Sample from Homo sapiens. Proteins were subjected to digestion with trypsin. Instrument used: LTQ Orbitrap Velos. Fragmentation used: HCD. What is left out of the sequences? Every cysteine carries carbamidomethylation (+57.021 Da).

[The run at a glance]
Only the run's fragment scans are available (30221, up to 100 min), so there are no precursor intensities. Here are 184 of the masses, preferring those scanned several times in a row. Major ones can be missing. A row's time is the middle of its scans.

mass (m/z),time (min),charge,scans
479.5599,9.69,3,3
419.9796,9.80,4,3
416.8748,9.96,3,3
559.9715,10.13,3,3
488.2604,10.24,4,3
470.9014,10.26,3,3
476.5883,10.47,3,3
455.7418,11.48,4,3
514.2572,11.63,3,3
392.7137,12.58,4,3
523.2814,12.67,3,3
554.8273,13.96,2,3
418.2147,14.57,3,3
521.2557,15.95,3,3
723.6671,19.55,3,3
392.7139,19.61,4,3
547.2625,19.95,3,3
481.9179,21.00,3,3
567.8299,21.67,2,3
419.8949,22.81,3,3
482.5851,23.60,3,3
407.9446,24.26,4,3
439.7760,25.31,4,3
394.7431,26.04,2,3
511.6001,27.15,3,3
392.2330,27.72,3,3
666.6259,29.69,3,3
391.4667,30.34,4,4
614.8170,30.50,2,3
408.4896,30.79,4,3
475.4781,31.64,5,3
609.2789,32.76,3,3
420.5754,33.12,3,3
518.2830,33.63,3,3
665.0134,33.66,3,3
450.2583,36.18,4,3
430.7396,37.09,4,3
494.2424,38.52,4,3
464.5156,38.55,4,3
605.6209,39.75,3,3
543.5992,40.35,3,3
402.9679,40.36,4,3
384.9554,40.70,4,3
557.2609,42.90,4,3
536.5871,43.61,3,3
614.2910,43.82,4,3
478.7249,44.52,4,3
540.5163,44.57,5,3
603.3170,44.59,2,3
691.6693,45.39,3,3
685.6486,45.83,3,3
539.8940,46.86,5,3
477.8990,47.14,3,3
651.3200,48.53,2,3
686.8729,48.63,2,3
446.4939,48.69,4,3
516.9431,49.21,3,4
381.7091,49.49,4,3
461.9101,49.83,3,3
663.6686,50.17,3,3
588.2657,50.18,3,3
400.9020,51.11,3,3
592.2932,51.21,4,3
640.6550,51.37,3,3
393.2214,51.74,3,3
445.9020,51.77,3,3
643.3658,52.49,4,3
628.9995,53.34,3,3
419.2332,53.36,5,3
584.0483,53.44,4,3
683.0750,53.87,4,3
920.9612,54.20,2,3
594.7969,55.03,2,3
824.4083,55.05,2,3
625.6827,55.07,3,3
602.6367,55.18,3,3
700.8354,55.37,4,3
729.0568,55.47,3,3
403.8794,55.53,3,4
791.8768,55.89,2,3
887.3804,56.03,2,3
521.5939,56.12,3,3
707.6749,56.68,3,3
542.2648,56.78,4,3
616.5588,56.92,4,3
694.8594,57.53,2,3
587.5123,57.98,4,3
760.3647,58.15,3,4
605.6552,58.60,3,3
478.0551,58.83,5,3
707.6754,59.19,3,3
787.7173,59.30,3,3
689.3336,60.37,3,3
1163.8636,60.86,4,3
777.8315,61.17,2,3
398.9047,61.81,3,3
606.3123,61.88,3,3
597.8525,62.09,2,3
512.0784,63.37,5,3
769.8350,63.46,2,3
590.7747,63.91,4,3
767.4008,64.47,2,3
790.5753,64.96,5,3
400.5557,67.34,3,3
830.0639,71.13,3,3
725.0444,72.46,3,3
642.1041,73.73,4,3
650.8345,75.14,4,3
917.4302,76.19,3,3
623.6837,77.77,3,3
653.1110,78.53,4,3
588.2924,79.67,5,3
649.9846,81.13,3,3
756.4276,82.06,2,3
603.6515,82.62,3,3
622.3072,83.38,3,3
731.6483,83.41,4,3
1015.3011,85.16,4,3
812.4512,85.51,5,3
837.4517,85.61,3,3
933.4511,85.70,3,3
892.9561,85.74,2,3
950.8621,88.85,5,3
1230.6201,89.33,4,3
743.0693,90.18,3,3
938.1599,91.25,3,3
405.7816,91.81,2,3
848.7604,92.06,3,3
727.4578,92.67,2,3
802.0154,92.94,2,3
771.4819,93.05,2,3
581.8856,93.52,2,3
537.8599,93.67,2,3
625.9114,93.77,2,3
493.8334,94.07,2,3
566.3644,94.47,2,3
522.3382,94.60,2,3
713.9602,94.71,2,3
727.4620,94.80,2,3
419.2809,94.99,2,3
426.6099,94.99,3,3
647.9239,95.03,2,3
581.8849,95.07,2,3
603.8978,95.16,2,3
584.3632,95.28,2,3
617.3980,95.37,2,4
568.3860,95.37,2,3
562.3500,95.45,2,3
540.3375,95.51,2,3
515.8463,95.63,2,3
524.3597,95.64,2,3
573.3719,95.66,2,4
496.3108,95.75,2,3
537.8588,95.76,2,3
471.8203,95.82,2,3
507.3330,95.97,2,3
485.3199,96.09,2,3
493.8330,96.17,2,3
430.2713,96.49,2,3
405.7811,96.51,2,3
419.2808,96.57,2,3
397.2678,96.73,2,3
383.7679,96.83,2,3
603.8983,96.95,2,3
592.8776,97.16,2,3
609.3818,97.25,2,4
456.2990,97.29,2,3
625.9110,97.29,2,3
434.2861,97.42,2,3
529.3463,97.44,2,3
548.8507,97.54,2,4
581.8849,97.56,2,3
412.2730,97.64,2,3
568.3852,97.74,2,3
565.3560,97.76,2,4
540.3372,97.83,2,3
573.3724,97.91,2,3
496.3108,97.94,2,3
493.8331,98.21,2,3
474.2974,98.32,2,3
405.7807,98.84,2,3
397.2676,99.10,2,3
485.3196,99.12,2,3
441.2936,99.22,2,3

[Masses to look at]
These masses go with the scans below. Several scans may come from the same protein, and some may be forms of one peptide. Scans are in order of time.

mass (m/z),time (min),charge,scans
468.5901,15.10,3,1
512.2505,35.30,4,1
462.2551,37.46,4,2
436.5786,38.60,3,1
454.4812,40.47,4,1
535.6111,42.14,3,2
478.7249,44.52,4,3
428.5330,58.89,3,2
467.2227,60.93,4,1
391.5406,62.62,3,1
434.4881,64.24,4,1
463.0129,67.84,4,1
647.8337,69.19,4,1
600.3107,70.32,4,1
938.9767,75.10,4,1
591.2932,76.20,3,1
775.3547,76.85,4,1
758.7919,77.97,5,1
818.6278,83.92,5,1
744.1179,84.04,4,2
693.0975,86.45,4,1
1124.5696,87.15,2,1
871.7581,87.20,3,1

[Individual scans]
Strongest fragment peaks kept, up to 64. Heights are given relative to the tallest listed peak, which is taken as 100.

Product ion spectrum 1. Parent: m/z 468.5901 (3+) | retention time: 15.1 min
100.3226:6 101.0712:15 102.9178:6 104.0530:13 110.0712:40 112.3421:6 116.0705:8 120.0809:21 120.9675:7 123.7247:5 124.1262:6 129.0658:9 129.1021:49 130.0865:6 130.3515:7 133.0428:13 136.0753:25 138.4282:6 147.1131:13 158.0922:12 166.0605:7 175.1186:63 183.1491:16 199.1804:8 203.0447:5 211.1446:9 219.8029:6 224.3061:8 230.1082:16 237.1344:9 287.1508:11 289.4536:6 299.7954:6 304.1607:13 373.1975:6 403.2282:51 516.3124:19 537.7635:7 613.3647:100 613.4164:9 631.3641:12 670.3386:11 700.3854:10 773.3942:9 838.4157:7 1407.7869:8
Ranked matches: {"FRKAQCPIVER": 0.99}
Ions assigned: 175.1186 is y1; 304.1607 is y2; 403.2282 is y3; 516.3124 is y4; 613.3647 is y5; 773.3942 is y6; 631.3641 is b5; 158.0922 is y1-NH3; 287.1508 is b2-NH3; 183.1491 is internal-PI-CO; 211.1446 is internal-PI; 101.0712 is Q immonium; 120.0809 is F immonium; 133.0428 is C(cam) immonium

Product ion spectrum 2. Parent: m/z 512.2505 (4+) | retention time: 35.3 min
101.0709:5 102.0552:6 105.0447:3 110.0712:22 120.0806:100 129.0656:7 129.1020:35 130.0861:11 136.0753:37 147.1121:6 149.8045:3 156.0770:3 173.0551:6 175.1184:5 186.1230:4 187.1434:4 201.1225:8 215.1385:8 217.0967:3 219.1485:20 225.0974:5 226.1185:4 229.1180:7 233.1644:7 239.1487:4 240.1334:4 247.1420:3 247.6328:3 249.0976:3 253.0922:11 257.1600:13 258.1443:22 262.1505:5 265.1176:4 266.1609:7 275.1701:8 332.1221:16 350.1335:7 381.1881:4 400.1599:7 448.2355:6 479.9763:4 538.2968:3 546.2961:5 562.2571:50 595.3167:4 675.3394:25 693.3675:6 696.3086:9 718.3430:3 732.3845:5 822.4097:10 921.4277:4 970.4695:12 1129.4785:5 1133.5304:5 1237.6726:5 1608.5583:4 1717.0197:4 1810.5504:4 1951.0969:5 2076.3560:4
Ranked matches: {"VFDHKQGTYGGYFRDQK": 0.90}
Ions assigned: 147.1121 is y1; 275.1701 is y2; 546.2961 is y4; 693.3675 is y5; 970.4695 is y8; 247.1420 is b2; 1133.5304 is b10; 129.1020 is y1-H2O; 130.0861 is y1-NH3; 257.1600 is y2-H2O; 258.1443 is y2-NH3; 219.1485 is a2; 225.0974 is internal-DH-CO; 253.0922 is internal-DH; 265.1176 is internal-TY; 266.1609 is internal-HK; 381.1881 is internal-DHK; 400.1599 is internal-FDH; 101.0709 is Q immonium; 110.0712 is H immonium; 120.0806 is F immonium; 136.0753 is Y immonium

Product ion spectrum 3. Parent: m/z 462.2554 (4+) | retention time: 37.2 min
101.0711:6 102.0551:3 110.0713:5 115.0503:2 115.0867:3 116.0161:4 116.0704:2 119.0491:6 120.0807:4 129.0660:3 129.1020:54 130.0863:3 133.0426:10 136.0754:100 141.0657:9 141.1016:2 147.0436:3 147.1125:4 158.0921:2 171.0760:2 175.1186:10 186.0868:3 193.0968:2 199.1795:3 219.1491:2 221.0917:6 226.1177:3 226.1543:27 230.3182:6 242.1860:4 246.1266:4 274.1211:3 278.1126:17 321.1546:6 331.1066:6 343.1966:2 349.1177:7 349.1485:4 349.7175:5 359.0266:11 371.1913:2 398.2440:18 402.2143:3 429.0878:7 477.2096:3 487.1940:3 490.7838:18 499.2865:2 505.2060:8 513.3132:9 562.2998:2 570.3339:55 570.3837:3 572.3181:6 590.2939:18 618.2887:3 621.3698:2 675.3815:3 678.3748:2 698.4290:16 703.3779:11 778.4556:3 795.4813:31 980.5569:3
Ranked matches: {"LKSTCIYGGAPKGPQIR": 0.99}
Ions assigned: 175.1186 is y1; 513.3132 is y4; 570.3339 is y5; 698.4290 is y6; 349.7175 is y6++; 795.4813 is y7; 398.2440 is y7++; 980.5569 is y10; 490.7838 is y10++; 572.3181 is y11++; 242.1860 is b2; 590.2939 is b5; 703.3779 is b6; 158.0921 is y1-NH3; 778.4556 is y7-NH3; 562.2998 is a5; 675.3815 is a6; 115.0503 is internal-GG; 129.0660 is internal-GA; 186.0868 is internal-GGA; 193.0968 is internal-YG-CO; 221.0917 is internal-YG; 226.1177 is internal-PQ; 226.1543 is internal-PK; 246.1266 is internal-CI-CO; 274.1211 is internal-CI; 278.1126 is internal-YGG; 331.1066 is internal-STC-H2O; 349.1177 is internal-STC; 349.1485 is internal-YGGA; 477.2096 is internal-KSTC; 621.3698 is internal-PKGPQI; 101.0711 is Q immonium; 133.0426 is C(cam) immonium; 136.0754 is Y immonium

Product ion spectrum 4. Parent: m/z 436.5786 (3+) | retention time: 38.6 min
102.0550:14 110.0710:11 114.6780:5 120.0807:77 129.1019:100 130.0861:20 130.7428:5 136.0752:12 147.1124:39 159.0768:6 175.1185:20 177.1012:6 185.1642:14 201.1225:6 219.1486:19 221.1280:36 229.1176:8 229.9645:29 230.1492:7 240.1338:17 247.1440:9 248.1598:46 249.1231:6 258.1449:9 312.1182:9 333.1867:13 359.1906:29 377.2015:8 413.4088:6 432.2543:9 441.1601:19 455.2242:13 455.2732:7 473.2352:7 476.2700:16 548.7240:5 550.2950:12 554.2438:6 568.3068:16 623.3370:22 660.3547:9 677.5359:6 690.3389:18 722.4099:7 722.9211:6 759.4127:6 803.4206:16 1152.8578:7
Ranked matches: {"ENKTIVFVETK": 0.98}
Ions assigned: 147.1124 is y1; 248.1598 is y2; 377.2015 is y3; 476.2700 is y4; 623.3370 is y5; 722.4099 is y6; 473.2352 is b4; 129.1019 is y1-H2O; 130.0861 is y1-NH3; 230.1492 is y2-H2O; 359.1906 is y3-H2O; 455.2242 is b4-H2O; 568.3068 is b5-H2O; 102.0550 is a1; 201.1225 is internal-VE-CO; 219.1486 is internal-VF-CO; 229.1176 is internal-VE; 247.1440 is internal-VF; 120.0807 is F immonium

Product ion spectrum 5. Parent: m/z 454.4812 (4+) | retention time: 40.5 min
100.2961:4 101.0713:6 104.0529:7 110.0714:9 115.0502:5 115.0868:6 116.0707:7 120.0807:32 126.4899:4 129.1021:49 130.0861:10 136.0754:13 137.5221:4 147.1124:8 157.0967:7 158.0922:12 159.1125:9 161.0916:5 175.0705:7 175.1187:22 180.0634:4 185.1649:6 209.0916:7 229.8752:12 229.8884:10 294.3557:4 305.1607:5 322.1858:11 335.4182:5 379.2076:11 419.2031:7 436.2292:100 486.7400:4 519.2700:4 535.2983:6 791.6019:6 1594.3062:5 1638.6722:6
Ranked matches: {"NKDKYVGVSSDSVGGFR": 0.90}
Ions assigned: 175.1187 is y1; 322.1858 is y2; 379.2076 is y3; 436.2292 is y4; 535.2983 is y5; 158.0922 is y1-NH3; 305.1607 is y2-NH3; 419.2031 is y4-NH3; 115.0502 is internal-GG; 129.1021 is internal-VG-CO; 157.0967 is internal-VG; 175.0705 is internal-SS; 120.0807 is F immonium; 136.0754 is Y immonium

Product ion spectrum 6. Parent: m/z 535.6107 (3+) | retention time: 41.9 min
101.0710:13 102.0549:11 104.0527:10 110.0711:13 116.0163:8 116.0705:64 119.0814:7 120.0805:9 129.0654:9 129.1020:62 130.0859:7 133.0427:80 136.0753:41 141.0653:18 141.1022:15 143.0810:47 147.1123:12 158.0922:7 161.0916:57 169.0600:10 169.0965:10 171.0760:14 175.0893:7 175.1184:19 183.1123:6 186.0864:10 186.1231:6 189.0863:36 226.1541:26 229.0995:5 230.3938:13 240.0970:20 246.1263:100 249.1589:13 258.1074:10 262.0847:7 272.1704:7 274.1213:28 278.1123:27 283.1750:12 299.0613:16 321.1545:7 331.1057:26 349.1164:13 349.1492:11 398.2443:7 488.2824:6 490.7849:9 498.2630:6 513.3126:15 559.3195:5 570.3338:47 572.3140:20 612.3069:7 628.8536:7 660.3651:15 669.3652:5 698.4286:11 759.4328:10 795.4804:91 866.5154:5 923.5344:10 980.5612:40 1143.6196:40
Compared with scan 3, the neutral mass is about 241.18 Da lighter. The peaks in common include scan 3's y4, y5, y6, y7, y7++, y10, y10++ and y11++. Moved by the same mass: that scan's b5 to 349.1164 (b3 here).
Ranked matches: {"STCIYGGAPKGPQIR": 0.99}
Ions assigned: 175.1184 is y1; 513.3126 is y4; 570.3338 is y5; 698.4286 is y6; 795.4804 is y7; 398.2443 is y7++; 866.5154 is y8; 923.5344 is y9; 980.5612 is y10; 490.7849 is y10++; 1143.6196 is y11; 572.3140 is y11++; 628.8536 is y12++; 189.0863 is b2; 349.1164 is b3; 158.0922 is y1-NH3; 171.0760 is b2-H2O; 331.1057 is b3-H2O; 161.0916 is a2; 186.0864 is internal-GGA; 278.1123 is internal-YGG; 283.1750 is internal-PKG; 349.1492 is internal-YGGA; 101.0710 is Q immonium; 133.0427 is C(cam) immonium; 136.0753 is Y immonium

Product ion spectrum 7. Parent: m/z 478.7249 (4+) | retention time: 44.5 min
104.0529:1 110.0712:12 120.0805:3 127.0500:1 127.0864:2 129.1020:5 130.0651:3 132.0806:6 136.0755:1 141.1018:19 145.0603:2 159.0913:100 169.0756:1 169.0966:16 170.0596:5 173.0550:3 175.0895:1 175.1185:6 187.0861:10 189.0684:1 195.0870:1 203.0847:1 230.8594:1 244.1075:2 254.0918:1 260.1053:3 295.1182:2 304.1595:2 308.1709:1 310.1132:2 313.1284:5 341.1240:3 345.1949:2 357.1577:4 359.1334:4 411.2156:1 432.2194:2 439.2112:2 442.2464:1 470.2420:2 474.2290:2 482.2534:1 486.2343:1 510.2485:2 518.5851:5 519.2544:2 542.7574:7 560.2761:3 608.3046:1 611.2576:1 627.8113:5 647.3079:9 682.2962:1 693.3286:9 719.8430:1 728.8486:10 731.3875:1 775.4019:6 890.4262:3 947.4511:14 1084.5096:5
Ranked matches: {"DGWPAMGIHGDKSQQER": 0.99}
Ions assigned: 175.1185 is y1; 304.1595 is y2; 432.2194 is y3; 560.2761 is y4; 647.3079 is y5; 775.4019 is y6; 890.4262 is y7; 947.4511 is y8; 474.2290 is y8++; 1084.5096 is y9; 542.7574 is y9++; 627.8113 is y11++; 693.3286 is y12++; 728.8486 is y13++; 486.2343 is y13+++; 518.5851 is y14+++; 173.0550 is b2; 359.1334 is b3; 719.8430 is y13-H2O++; 341.1240 is b3-H2O; 145.0603 is a2; 141.1018 is internal-PA-CO; 169.0966 is internal-PA; 175.0895 is internal-AM-CO; 189.0684 is internal-MG; 195.0870 is internal-HG; 203.0847 is internal-AM; 244.1075 is internal-GW; 260.1053 is internal-AMG; 308.1709 is internal-GIH; 310.1132 is internal-HGD; 357.1577 is internal-PAMG; 439.2112 is internal-MGIH; 470.2420 is internal-PAMGI; 104.0529 is M immonium; 110.0712 is H immonium; 159.0913 is W immonium

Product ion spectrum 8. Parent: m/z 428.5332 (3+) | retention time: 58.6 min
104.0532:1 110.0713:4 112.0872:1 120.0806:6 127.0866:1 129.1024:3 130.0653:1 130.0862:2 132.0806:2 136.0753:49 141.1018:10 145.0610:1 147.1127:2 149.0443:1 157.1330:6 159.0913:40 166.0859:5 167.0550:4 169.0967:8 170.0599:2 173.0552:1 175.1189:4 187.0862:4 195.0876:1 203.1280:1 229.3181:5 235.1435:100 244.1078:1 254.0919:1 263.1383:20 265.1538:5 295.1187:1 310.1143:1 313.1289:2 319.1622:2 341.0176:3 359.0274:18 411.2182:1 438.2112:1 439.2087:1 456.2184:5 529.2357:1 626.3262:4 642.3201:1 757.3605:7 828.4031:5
Relative to scan 7, this peptide measures about 628.29 Da lighter. Shared peaks include that scan's b2. Moved by the same mass: that scan's y6 to 147.1127 (y1 here), y8 to 319.1622 (y3 here), y9 to 456.2184 (y4 here).
Ranked matches: {"DGWPAMGIHGDK": 0.99}
Ions assigned: 147.1127 is y1; 319.1622 is y3; 456.2184 is y4; 626.3262 is y6; 757.3605 is y7; 828.4031 is y8; 173.0552 is b2; 129.1024 is y1-H2O; 130.0862 is y1-NH3; 438.2112 is y4-H2O; 145.0610 is a2; 310.1143 is internal-HGD; 439.2087 is internal-MGIH; 104.0532 is M immonium; 110.0713 is H immonium; 159.0913 is W immonium

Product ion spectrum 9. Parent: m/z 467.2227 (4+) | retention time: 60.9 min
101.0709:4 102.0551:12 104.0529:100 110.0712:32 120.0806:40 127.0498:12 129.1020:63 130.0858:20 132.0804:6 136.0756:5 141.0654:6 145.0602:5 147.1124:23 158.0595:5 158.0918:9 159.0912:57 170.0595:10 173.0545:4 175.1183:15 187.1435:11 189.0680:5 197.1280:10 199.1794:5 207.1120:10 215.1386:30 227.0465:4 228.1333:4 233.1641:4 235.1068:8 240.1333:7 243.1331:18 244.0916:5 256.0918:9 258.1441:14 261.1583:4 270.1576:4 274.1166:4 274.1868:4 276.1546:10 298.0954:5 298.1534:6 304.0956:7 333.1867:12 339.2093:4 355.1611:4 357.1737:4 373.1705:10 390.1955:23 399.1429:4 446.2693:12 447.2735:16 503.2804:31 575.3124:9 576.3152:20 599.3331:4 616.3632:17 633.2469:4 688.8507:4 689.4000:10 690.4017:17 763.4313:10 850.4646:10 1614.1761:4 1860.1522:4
Ranked matches: {"MGDWKTCHSFIINEK": 0.99}
Ions assigned: 147.1124 is y1; 276.1546 is y2; 390.1955 is y3; 503.2804 is y4; 616.3632 is y5; 763.4313 is y6; 850.4646 is y7; 688.8507 is y11++; 189.0680 is b2; 304.0956 is b3; 129.1020 is y1-H2O; 130.0858 is y1-NH3; 258.1441 is y2-H2O; 373.1705 is y3-NH3; 599.3331 is y5-NH3; 145.0602 is internal-GD-CO; 173.0545 is internal-GD; 207.1120 is internal-SF-CO; 228.1333 is internal-IN; 233.1641 is internal-FI-CO; 235.1068 is internal-SF; 244.0916 is internal-NE; 261.1583 is internal-FI; 298.0954 is internal-CH; 357.1737 is internal-INE; 399.1429 is internal-TCH; 102.0551 is E immonium; 104.0529 is M immonium; 110.0712 is H immonium; 120.0806 is F immonium; 159.0912 is W immonium

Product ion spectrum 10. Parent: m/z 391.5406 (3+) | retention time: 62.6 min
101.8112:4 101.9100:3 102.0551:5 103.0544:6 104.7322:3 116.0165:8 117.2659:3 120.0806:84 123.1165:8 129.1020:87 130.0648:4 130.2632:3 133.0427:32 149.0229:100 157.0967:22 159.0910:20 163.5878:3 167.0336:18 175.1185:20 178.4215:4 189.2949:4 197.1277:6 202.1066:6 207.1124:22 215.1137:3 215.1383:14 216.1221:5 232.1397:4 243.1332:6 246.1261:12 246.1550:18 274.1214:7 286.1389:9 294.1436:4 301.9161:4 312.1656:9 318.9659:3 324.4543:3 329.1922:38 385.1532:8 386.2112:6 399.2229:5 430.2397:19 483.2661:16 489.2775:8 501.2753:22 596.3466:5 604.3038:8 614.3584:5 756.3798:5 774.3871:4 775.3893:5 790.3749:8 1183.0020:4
Ranked matches: {"GVEICIATPGR": 0.99}
Ions assigned: 175.1185 is y1; 232.1397 is y2; 329.1922 is y3; 430.2397 is y4; 501.2753 is y5; 614.3584 is y6; 774.3871 is y7; 157.0967 is b2; 286.1389 is b3; 399.2229 is b4; 215.1137 is y2-NH3; 312.1656 is y3-NH3; 207.1124 is y4-NH3++; 483.2661 is y5-H2O; 596.3466 is y6-H2O; 756.3798 is y7-H2O; 129.1020 is a2; 102.0551 is E immonium; 133.0427 is C(cam) immonium

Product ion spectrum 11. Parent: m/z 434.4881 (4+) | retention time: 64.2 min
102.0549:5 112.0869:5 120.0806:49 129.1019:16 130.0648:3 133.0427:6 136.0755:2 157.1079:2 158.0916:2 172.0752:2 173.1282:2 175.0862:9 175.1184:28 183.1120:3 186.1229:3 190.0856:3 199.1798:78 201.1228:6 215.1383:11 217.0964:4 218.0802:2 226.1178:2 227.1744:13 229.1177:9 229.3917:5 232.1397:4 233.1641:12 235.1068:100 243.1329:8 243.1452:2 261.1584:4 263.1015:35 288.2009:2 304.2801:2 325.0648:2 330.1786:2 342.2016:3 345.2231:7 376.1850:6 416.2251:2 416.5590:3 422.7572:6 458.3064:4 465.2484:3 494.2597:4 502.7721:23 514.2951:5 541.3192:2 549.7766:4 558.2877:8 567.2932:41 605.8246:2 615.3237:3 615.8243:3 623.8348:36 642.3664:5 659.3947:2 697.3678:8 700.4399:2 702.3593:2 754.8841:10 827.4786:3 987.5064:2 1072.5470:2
Ranked matches: {"LIDFLECGKTNLRR": 0.99}
Ions assigned: 175.1184 is y1; 659.3947 is y5; 422.7572 is y7++; 502.7721 is y8++; 567.2932 is y9++; 623.8348 is y10++; 416.2251 is y10+++; 697.3678 is y11++; 465.2484 is y11+++; 754.8841 is y12++; 227.1744 is b2; 342.2016 is b3; 157.1079 is y1-H2O; 158.0916 is y1-NH3; 541.3192 is y4-NH3; 642.3664 is y5-NH3; 827.4786 is y7-NH3; 987.5064 is y8-NH3; 494.2597 is y8-NH3++; 558.2877 is y9-H2O++; 615.3237 is y10-NH3++; 199.1798 is a2; 186.1229 is internal-GK; 201.1228 is internal-ID-CO; 215.1383 is internal-LE-CO; 229.1177 is internal-ID; 233.1641 is internal-FL-CO; 235.1068 is internal-DF-CO; 243.1329 is internal-LE; 261.1584 is internal-FL; 263.1015 is internal-DF; 376.1850 is internal-IDF; 102.0549 is E immonium; 112.0869 is R-NH3 immonium; 120.0806 is F immonium; 133.0427 is C(cam) immonium; 416.5590 is y10+++ M+1; 615.8243 is y10-NH3++ M+1

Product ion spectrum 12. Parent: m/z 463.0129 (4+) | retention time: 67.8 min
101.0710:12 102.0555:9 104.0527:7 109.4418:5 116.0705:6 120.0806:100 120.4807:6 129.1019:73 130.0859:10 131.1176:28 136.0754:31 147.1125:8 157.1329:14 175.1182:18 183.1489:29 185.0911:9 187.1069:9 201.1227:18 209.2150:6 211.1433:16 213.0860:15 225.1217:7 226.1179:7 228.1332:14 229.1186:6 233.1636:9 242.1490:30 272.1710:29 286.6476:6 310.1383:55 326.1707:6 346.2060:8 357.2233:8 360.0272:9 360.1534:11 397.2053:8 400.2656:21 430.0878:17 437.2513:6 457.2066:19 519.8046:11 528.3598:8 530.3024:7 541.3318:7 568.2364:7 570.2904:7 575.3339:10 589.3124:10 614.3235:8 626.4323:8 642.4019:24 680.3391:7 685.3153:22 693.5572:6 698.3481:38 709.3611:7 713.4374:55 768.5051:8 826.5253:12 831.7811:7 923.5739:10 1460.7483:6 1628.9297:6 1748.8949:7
Ranked matches: {"LQPPDFIDPLANKKPR": 0.99}
Ions assigned: 175.1182 is y1; 272.1710 is y2; 400.2656 is y3; 528.3598 is y4; 642.4019 is y5; 713.4374 is y6; 357.2233 is y6++; 826.5253 is y7; 923.5739 is y8; 519.8046 is y9++; 242.1490 is b2; 698.3481 is b6; 225.1217 is b2-NH3; 680.3391 is b6-H2O; 310.1383 is internal-PPD; 326.1707 is internal-IDP; 360.1534 is internal-PDF; 397.2053 is internal-DPLA; 457.2066 is internal-PPDF; 570.2904 is internal-PPDFI; 685.3153 is internal-PPDFID; 101.0710 is Q immonium; 120.0806 is F immonium

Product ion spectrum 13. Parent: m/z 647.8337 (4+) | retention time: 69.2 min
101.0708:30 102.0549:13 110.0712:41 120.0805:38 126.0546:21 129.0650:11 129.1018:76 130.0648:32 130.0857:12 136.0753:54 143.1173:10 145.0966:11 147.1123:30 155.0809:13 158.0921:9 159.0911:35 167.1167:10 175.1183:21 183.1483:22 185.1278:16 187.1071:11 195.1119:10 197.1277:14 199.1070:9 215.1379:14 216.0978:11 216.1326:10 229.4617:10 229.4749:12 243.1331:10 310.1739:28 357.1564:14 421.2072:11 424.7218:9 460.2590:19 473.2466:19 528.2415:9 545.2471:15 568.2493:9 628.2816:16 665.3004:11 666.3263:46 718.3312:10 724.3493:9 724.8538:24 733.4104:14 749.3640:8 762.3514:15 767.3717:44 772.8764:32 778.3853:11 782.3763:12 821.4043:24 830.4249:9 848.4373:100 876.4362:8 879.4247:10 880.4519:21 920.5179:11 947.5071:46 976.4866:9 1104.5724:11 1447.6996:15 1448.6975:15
Ranked matches: {"VRKYWDVPPPGFEHITPMQYK": 0.99}
Ions assigned: 147.1123 is y1; 310.1739 is y2; 666.3263 is y5; 767.3717 is y6; 880.4519 is y7; 1447.6996 is y12; 724.3493 is y12++; 772.8764 is y13++; 821.4043 is y14++; 778.3853 is y19+++; 830.4249 is y20+++; 733.4104 is b5; 848.4373 is b6; 424.7218 is b6++; 947.5071 is b7; 129.1018 is y1-H2O; 130.0857 is y1-NH3; 421.2072 is y3-NH3; 749.3640 is y6-H2O; 120.0805 is b2-NH3++; 155.0809 is internal-PG; 167.1167 is internal-PP-CO; 195.1119 is internal-PP; 197.1277 is internal-VP; 199.1070 is internal-TP; 215.1379 is internal-IT; 357.1564 is internal-PMQ; 528.2415 is internal-PPGFE; 568.2493 is internal-PGFEH; 665.3004 is internal-PPGFEH; 101.0708 is Q immonium; 102.0549 is E immonium; 110.0712 is H immonium; 136.0753 is Y immonium; 159.0911 is W immonium; 1448.6975 is y12 M+1

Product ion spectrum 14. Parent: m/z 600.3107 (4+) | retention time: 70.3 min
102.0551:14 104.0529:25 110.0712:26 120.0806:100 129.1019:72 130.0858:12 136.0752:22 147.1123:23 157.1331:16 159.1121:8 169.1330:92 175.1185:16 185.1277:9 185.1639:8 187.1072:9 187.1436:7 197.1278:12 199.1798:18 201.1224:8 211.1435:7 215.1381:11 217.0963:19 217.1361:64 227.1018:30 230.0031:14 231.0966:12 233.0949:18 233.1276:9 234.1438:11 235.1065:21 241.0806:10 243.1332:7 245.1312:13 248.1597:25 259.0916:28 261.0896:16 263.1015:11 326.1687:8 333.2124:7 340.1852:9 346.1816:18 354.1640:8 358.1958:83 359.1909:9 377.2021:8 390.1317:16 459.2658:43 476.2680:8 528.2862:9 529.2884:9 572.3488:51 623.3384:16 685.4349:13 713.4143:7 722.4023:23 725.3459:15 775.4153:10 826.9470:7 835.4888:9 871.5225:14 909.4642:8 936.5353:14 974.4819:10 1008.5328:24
Compared with scan 4, the neutral mass is about 1090.50 Da heavier. The peaks in common include that scan's y1, y2, y3, y4, y5 and y6.
Ranked matches: {"LMEEIMSEKENKTIVFVETK": 0.90}
Ions assigned: 147.1123 is y1; 248.1597 is y2; 377.2021 is y3; 476.2680 is y4; 623.3384 is y5; 722.4023 is y6; 835.4888 is y7; 936.5353 is y8; 245.1312 is b2; 129.1019 is y1-H2O; 130.0858 is y1-NH3; 359.1909 is y3-H2O; 217.1361 is a2; 346.1816 is a3; 390.1317 is internal-MEE; 102.0551 is E immonium; 104.0529 is M immonium; 120.0806 is F immonium

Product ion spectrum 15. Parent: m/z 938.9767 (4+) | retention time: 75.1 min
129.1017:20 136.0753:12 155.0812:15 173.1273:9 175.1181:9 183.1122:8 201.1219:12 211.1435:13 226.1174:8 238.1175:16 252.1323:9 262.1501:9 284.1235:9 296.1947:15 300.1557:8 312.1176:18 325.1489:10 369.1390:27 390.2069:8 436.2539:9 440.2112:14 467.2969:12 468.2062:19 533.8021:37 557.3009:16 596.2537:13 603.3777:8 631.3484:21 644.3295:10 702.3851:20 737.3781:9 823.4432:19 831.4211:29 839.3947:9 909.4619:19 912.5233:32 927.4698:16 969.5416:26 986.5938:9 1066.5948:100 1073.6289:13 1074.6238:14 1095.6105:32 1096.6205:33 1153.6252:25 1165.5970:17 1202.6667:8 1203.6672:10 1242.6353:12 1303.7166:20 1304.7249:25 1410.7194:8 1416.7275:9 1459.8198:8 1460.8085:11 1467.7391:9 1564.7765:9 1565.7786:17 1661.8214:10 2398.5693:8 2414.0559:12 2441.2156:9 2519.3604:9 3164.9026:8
Ranked matches: {"VTLEGPSATAPASSPGLAKPQMPPGPCSPGPLAQLQSR": 0.90}
Ions assigned: 175.1181 is y1; 262.1501 is y2; 390.2069 is y3; 631.3484 is y5; 702.3851 is y6; 912.5233 is y8; 969.5416 is y9; 1066.5948 is y10; 533.8021 is y10++; 1153.6252 is y11; 1410.7194 is y13; 1467.7391 is y14; 1564.7765 is y15; 1661.8214 is y16; 831.4211 is y16++; 1165.5970 is y22++; 1242.6353 is y24++; 201.1219 is b2; 927.4698 is b10; 183.1122 is b2-H2O; 296.1947 is b3-H2O; 737.3781 is b8-H2O; 909.4619 is b10-H2O; 173.1273 is a2; 155.0812 is internal-GP; 211.1435 is internal-PL; 226.1174 is internal-PQ; 252.1323 is internal-PPG; 284.1235 is internal-EGP; 300.1557 is internal-LEG; 436.2539 is internal-PGPLA; 440.2112 is internal-PASSP; 467.2969 is internal-PGLAK; 1565.7786 is y15 M+1

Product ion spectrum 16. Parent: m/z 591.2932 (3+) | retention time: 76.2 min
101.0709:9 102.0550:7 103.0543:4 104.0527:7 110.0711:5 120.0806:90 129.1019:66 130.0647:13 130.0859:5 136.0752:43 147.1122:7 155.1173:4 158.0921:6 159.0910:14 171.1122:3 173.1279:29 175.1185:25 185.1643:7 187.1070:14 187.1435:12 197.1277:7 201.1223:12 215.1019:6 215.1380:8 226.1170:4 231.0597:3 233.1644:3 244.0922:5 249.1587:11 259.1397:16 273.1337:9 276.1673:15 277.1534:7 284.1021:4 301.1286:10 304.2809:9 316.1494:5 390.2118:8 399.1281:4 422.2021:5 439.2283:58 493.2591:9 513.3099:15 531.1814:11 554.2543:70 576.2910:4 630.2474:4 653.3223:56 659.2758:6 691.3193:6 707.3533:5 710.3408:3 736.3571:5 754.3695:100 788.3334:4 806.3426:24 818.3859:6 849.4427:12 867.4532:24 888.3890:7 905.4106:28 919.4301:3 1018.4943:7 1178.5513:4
Ranked matches: {"FKNWDDVLTVDYTR": 0.98}
Ions assigned: 175.1185 is y1; 439.2283 is y3; 554.2543 is y4; 653.3223 is y5; 754.3695 is y6; 867.4532 is y7; 276.1673 is b2; 390.2118 is b3; 576.2910 is b4; 691.3193 is b5; 806.3426 is b6; 905.4106 is b7; 1018.4943 is b8; 158.0921 is y1-NH3; 422.2021 is y3-NH3; 736.3571 is y6-H2O; 849.4427 is y7-H2O; 259.1397 is b2-NH3; 788.3334 is b6-H2O; 888.3890 is b7-NH3; 173.1279 is internal-TV-CO; 187.1070 is internal-DV-CO; 187.1435 is internal-LT-CO; 197.1277 is internal-LT-H2O; 201.1223 is internal-TV; 215.1019 is internal-DV; 215.1380 is internal-LT; 231.0597 is internal-DD; 273.1337 is internal-NW-CO; 301.1286 is internal-NW; 316.1494 is internal-TVD; 531.1814 is internal-NWDD; 120.0806 is F immonium; 136.0752 is Y immonium; 159.0910 is W immonium

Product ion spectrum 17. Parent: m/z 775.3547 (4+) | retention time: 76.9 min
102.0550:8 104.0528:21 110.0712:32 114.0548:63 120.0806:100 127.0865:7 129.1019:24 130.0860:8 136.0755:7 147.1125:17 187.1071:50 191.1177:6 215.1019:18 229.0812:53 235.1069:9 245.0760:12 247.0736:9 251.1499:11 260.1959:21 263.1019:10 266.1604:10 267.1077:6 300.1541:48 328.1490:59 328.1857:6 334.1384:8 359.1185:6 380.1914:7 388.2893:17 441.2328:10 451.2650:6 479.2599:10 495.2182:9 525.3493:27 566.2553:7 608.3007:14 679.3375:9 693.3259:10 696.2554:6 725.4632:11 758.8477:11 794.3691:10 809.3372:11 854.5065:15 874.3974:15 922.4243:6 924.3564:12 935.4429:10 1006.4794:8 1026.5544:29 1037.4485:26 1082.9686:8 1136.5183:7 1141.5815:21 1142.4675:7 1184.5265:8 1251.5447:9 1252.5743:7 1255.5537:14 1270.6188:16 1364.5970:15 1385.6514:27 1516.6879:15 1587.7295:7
Ranked matches: {"[+42.0106]-ADVLDLHEAGGEDFAMDEDGDESIHKLK": 0.99}
Ions assigned: 147.1125 is y1; 260.1959 is y2; 388.2893 is y3; 525.3493 is y4; 725.4632 is y6; 854.5065 is y7; 1026.5544 is y9; 1141.5815 is y10; 1270.6188 is y11; 1385.6514 is y12; 693.3259 is y12++; 1516.6879 is y13; 758.8477 is y13++; 1587.7295 is y14; 794.3691 is y14++; 114.0548 is b1; 229.0812 is b2; 328.1490 is b3; 441.2328 is b4; 935.4429 is b8; 1006.4794 is b9; 1364.5970 is b13; 129.1019 is y1-H2O; 130.0860 is y1-NH3; 300.1541 is a3; 187.1071 is internal-DV-CO; 215.1019 is internal-DV; 235.1069 is internal-DF-CO; 245.0760 is internal-ED; 247.0736 is internal-MD; 251.1499 is internal-LH; 263.1019 is internal-DF; 266.1604 is internal-HK; 267.1077 is internal-HE; 328.1857 is internal-DVL; 334.1384 is internal-DFA; 359.1185 is internal-GGED; 380.1914 is internal-LHE; 479.2599 is internal-LDLH; 495.2182 is internal-DLHE; 102.0550 is E immonium; 104.0528 is M immonium; 110.0712 is H immonium; 120.0806 is F immonium

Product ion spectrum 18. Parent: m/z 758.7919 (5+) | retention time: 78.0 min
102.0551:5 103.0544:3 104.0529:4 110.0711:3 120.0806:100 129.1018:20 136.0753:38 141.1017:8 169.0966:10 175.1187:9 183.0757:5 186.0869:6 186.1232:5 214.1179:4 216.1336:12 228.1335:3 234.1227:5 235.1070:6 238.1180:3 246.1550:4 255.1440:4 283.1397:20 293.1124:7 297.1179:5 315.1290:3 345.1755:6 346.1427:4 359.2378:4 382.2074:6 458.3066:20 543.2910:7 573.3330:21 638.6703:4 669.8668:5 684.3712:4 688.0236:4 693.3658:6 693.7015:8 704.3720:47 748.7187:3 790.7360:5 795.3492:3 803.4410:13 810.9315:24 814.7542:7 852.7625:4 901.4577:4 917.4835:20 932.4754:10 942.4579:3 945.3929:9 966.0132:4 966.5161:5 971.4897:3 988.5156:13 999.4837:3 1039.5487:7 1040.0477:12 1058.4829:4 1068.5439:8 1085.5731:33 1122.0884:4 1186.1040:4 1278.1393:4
Ranked matches: {"SKEITVRGHNCPKPVLNFYEANFPANVMDVIAR via the M+3 peak": 0.95}
Ions assigned: 175.1187 is y1; 246.1550 is y2; 359.2378 is y3; 458.3066 is y4; 573.3330 is y5; 704.3720 is y6; 803.4410 is y7; 917.4835 is y8; 988.5156 is y9; 1085.5731 is y10; 543.2910 is y10++; 216.1336 is b2; 345.1755 is b3; 966.0132 is b17++; 1039.5487 is b18++; 693.3658 is b18+++; 790.7360 is b20+++; 1278.1393 is b22++; 901.4577 is b23+++; 971.4897 is y9-NH3; 1068.5439 is y10-NH3; 141.1017 is internal-PA-CO; 169.0966 is internal-PA; 186.0869 is internal-AN; 186.1232 is internal-NV-CO; 214.1179 is internal-NV; 228.1335 is internal-LN; 283.1397 is internal-PAN; 293.1124 is internal-YE; 297.1179 is internal-EAN-H2O; 315.1290 is internal-EAN; 346.1427 is internal-VMD; 382.2074 is internal-PANV; 102.0551 is E immonium; 104.0529 is M immonium; 110.0711 is H immonium; 120.0806 is F immonium; 136.0753 is Y immonium; 693.7015 is b18+++ M+1; 966.5161 is b17++ M+1; 1040.0477 is b18++ M+1

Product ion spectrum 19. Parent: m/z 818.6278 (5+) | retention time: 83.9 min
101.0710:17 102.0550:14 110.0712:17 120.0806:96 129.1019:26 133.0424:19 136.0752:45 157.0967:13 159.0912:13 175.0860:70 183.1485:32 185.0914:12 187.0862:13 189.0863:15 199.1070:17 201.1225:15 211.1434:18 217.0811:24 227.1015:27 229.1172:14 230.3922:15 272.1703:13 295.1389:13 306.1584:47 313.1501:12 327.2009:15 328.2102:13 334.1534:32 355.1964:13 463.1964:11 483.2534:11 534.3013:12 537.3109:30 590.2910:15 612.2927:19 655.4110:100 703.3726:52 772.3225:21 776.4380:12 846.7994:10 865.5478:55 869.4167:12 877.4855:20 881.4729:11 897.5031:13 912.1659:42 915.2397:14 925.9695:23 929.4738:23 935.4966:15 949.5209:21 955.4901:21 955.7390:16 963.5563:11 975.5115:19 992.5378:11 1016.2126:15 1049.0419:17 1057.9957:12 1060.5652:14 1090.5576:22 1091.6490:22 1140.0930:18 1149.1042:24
Ranked matches: {"VGIPSGLGAECPSQPPLHGIHIADNNPFNLLRIPGSVSR via the M+2 peak": 0.50}
Ions assigned: 935.4966 is y17++; 1060.5652 is y19++; 912.1659 is y25+++; 1016.2126 is y28+++; 157.0967 is b2; 881.4729 is b10; 776.4380 is y14-H2O++; 129.1019 is a2; 101.0710 is Q immonium; 102.0550 is E immonium; 110.0712 is H immonium; 120.0806 is F immonium; 133.0424 is C(cam) immonium

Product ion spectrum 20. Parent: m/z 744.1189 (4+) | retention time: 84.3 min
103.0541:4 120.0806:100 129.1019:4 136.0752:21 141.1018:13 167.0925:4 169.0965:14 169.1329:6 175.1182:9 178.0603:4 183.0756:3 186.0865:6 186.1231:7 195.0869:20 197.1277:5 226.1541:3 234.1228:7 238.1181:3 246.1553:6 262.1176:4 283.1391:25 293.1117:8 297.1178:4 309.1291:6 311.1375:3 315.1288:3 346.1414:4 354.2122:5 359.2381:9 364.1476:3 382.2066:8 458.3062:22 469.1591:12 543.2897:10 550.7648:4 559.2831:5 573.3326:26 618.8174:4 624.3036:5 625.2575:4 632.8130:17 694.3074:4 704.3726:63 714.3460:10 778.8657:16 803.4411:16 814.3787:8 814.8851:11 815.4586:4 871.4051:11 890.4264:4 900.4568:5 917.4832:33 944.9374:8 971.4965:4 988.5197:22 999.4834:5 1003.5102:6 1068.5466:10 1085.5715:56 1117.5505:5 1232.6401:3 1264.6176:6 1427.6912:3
Ranked matches: {"GHNCPKPVLNFYEANFPANVMDVIAR": 0.99}
Ions assigned: 175.1182 is y1; 246.1553 is y2; 359.2381 is y3; 458.3062 is y4; 573.3326 is y5; 704.3726 is y6; 803.4411 is y7; 917.4832 is y8; 988.5197 is y9; 1085.5715 is y10; 543.2897 is y10++; 1232.6401 is y11; 195.0869 is b2; 309.1291 is b3; 469.1591 is b4; 694.3074 is b6; 890.4264 is b8; 1003.5102 is b9; 1117.5505 is b10; 559.2831 is b10++; 1264.6176 is b11; 632.8130 is b11++; 1427.6912 is b12; 714.3460 is b12++; 778.8657 is b13++; 814.3787 is b14++; 871.4051 is b15++; 944.9374 is b16++; 900.4568 is y8-NH3; 971.4965 is y9-NH3; 1068.5466 is y10-NH3; 550.7648 is b10-NH3++; 624.3036 is b11-NH3++; 167.0925 is a2; 141.1018 is internal-PA-CO; 169.0965 is internal-PA; 169.1329 is internal-PV-CO; 186.0865 is internal-AN; 197.1277 is internal-PV; 226.1541 is internal-PK; 234.1228 is internal-NF-CO; 262.1176 is internal-NF; 283.1391 is internal-PAN; 293.1117 is internal-YE; 297.1178 is internal-EAN-H2O; 311.1375 is internal-FY; 315.1288 is internal-EAN; 346.1414 is internal-VMD; 364.1476 is internal-YEA; 382.2066 is internal-PANV; 120.0806 is F immonium; 136.0752 is Y immonium; 814.8851 is b14++ M+1

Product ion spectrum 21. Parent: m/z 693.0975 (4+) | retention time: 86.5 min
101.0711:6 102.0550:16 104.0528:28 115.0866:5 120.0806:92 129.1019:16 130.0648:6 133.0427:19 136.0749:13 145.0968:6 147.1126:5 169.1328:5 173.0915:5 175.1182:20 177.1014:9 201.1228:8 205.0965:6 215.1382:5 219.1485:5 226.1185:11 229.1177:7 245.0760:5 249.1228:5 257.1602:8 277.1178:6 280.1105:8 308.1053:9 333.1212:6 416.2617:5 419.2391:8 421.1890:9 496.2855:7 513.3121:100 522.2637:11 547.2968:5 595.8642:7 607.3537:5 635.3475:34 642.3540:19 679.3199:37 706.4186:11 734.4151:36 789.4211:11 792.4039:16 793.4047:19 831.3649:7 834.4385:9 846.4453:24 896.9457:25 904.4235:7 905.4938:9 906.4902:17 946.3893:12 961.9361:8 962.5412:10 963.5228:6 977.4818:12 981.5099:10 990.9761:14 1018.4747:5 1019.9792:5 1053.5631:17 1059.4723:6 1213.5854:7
Ranked matches: {"RTTYLVLDEADRMLDMGFEPQIR": 0.99}
Ions assigned: 175.1182 is y1; 416.2617 is y3; 513.3121 is y4; 257.1602 is y4++; 642.3540 is y5; 789.4211 is y6; 846.4453 is y7; 977.4818 is y8; 904.4235 is y15++; 961.9361 is y16++; 1018.4747 is y17++; 679.3199 is y17+++; 522.2637 is b4; 635.3475 is b5; 734.4151 is b6; 896.9457 is b15++; 990.9761 is b17++; 496.2855 is y4-NH3; 607.3537 is a5; 706.4186 is a6; 177.1014 is internal-GF-CO; 201.1228 is internal-LD-CO; 205.0965 is internal-GF; 226.1185 is internal-PQ; 229.1177 is internal-LD; 245.0760 is internal-DE; 249.1228 is internal-FE-CO; 277.1178 is internal-FE; 101.0711 is Q immonium; 102.0550 is E immonium; 104.0528 is M immonium; 120.0806 is F immonium; 136.0749 is Y immonium

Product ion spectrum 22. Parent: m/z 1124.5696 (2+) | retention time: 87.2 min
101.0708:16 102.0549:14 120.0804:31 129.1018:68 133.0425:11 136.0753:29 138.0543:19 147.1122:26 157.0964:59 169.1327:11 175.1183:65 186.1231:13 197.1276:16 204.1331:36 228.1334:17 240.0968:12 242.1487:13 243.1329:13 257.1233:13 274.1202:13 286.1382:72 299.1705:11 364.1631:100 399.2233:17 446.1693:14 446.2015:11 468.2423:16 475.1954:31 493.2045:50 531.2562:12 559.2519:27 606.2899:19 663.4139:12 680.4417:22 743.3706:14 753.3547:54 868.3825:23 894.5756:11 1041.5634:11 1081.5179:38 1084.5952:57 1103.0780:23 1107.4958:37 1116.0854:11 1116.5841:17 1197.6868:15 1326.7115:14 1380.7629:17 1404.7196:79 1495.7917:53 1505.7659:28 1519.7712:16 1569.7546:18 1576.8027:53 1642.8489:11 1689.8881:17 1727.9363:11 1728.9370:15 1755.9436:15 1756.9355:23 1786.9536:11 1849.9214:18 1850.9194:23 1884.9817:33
Against scan 10, this peptide measures about 1075.52 Da heavier. The peaks in common include scan 10's b2, b3 and b4. Moved by the same mass: scan 10's y3 to 1404.7196 (y12 here), y4 to 1505.7659 (y13 here), y5 to 1576.8027 (y14 here), y6 to 1689.8881 (y15 here), y7 to 1849.9214 (y16 here).
Ranked matches: {"GVEICIATPGRLIDFLECGK": 0.90}
Ions assigned: 147.1122 is y1; 204.1331 is y2; 364.1631 is y3; 493.2045 is y4; 606.2899 is y5; 753.3547 is y6; 868.3825 is y7; 1404.7196 is y12; 1505.7659 is y13; 1576.8027 is y14; 1689.8881 is y15; 1849.9214 is y16; 157.0964 is b2; 286.1382 is b3; 399.2233 is b4; 559.2519 is b5; 743.3706 is b7; 1380.7629 is b13; 1495.7917 is b14; 1642.8489 is b15; 1755.9436 is b16; 1884.9817 is b17; 186.1231 is y2-H2O; 475.1954 is y4-H2O; 129.1018 is a2; 531.2562 is a5; 1727.9363 is a16; 243.1329 is internal-EI; 274.1202 is internal-IC; 446.2015 is internal-CIAT; 102.0549 is E immonium; 120.0804 is F immonium; 133.0425 is C(cam) immonium; 1728.9370 is a16 M+1; 1756.9355 is b16 M+1; 1850.9194 is y16 M+1

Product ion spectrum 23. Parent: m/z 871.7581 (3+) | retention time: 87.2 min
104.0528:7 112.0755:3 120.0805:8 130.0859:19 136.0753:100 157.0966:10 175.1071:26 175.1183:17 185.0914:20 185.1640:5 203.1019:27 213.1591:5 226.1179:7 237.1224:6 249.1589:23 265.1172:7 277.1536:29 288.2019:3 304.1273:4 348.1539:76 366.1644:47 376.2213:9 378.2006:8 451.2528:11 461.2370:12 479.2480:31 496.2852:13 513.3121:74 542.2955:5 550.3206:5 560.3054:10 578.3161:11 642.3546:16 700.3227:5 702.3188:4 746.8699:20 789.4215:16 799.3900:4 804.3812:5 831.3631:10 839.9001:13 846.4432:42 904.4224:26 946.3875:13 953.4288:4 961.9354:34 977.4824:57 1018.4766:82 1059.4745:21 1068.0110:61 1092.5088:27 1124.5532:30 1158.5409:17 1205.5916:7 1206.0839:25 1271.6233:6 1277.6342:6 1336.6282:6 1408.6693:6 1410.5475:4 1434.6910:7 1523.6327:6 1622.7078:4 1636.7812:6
Against scan 21, the neutral mass is about 156.11 Da lighter. Recurring here: scan 21's y4, y5, y6, y7, y8, y15++, y16++ and y17++. Moved by the same mass: that scan's b4 to 366.1644 (b3 here), b5 to 479.2480 (b4 here), b6 to 578.3161 (b5 here).
Ranked matches: {"TTYLVLDEADRMLDMGFEPQIR": 0.99}
Ions assigned: 175.1183 is y1; 288.2019 is y2; 513.3121 is y4; 642.3546 is y5; 789.4215 is y6; 846.4432 is y7; 977.4824 is y8; 1092.5088 is y9; 1205.5916 is y10; 1336.6282 is y11; 746.8699 is y12++; 804.3812 is y13++; 839.9001 is y14++; 904.4224 is y15++; 961.9354 is y16++; 1018.4766 is y17++; 1068.0110 is y18++; 1124.5532 is y19++; 1206.0839 is y20++; 203.1019 is b2; 366.1644 is b3; 479.2480 is b4; 578.3161 is b5; 1277.6342 is b11; 1408.6693 is b12; 1636.7812 is b14; 496.2852 is y4-NH3; 953.4288 is y16-NH3++; 185.0914 is b2-H2O; 348.1539 is b3-H2O; 461.2370 is b4-H2O; 560.3054 is b5-H2O; 175.1071 is a2; 451.2528 is a4; 550.3206 is a5; 185.1640 is internal-LV-CO; 213.1591 is internal-LV; 226.1179 is internal-PQ; 237.1224 is internal-TY-CO; 249.1589 is internal-YL-CO; 265.1172 is internal-TY; 277.1536 is internal-YL; 376.2213 is internal-YLV; 378.2006 is internal-TYL; 104.0528 is M immonium; 120.0805 is F immonium; 136.0753 is Y immonium

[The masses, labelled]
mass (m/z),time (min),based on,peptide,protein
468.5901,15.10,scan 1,FRKAQCPIVER,RPS5
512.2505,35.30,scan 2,VFDHKQGTYGGYFRDQK,EIF3C (or a close relative)
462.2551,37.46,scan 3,LKSTCIYGGAPKGPQIR,DDX5 (or a close relative)
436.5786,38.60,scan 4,ENKTIVFVETK,DDX5
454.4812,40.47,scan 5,NKDKYVGVSSDSVGGFR,CLINT1
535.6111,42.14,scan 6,STCIYGGAPKGPQIR,DDX5 (or a close relative)
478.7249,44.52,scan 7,DGWPAMGIHGDKSQQER,DDX5
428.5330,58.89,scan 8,DGWPAMGIHGDK,DDX5
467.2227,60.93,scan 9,MGDWKTCHSFIINEK,EIF3C (or a close relative)
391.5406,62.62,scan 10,GVEICIATPGR,DDX5 (or a close relative)
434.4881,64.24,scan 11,LIDFLECGKTNLRR,DDX5
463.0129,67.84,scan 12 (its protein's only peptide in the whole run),LQPPDFIDPLANKKPR,ELL (rests on one peptide)
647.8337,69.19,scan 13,VRKYWDVPPPGFEHITPMQYK,U2AF2
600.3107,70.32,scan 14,LMEEIMSEKENKTIVFVETK,DDX5
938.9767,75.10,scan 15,VTLEGPSATAPASSPGLAKPQMPPGPCSPGPLAQLQSR,CC2D1A
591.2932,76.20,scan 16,FKNWDDVLTVDYTR,FLII
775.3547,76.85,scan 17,[+42.0106]-ADVLDLHEAGGEDFAMDEDGDESIHKLK,RBM8A
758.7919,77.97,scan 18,SKEITVRGHNCPKPVLNFYEANFPANVMDVIAR via the M+3 peak,DDX5
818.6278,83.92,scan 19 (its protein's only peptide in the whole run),VGIPSGLGAECPSQPPLHGIHIADNNPFNLLRIPGSVSR via the M+2 peak (uncertain),"BCL11A, if the peptide is right (rests on one peptide)"
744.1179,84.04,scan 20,GHNCPKPVLNFYEANFPANVMDVIAR,DDX5
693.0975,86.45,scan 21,RTTYLVLDEADRMLDMGFEPQIR,DDX5
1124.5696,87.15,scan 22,GVEICIATPGRLIDFLECGK,DDX5
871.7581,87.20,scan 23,TTYLVLDEADRMLDMGFEPQIR,DDX5

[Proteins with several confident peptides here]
- Scans 2 and 9: 2 peptides of Eukaryotic translation initiation factor 3 subunit C (EIF3C, Q99613). These scans cover residues 746-760 and 873-889 of its 913 residues. Each could also come from a close relative.
- Scans 3, 4, 6, 7, 8, 10, 11, 14, 18, 20, 21, 22 and 23: 13 peptides of Probable ATP-dependent RNA helicase DDX5 (DDX5, P17844). These scans cover residues 79-111, 196-212, 217-263, 332-351 and 364-380 of its 614 residues. 3 of the peptides could also come from a close relative.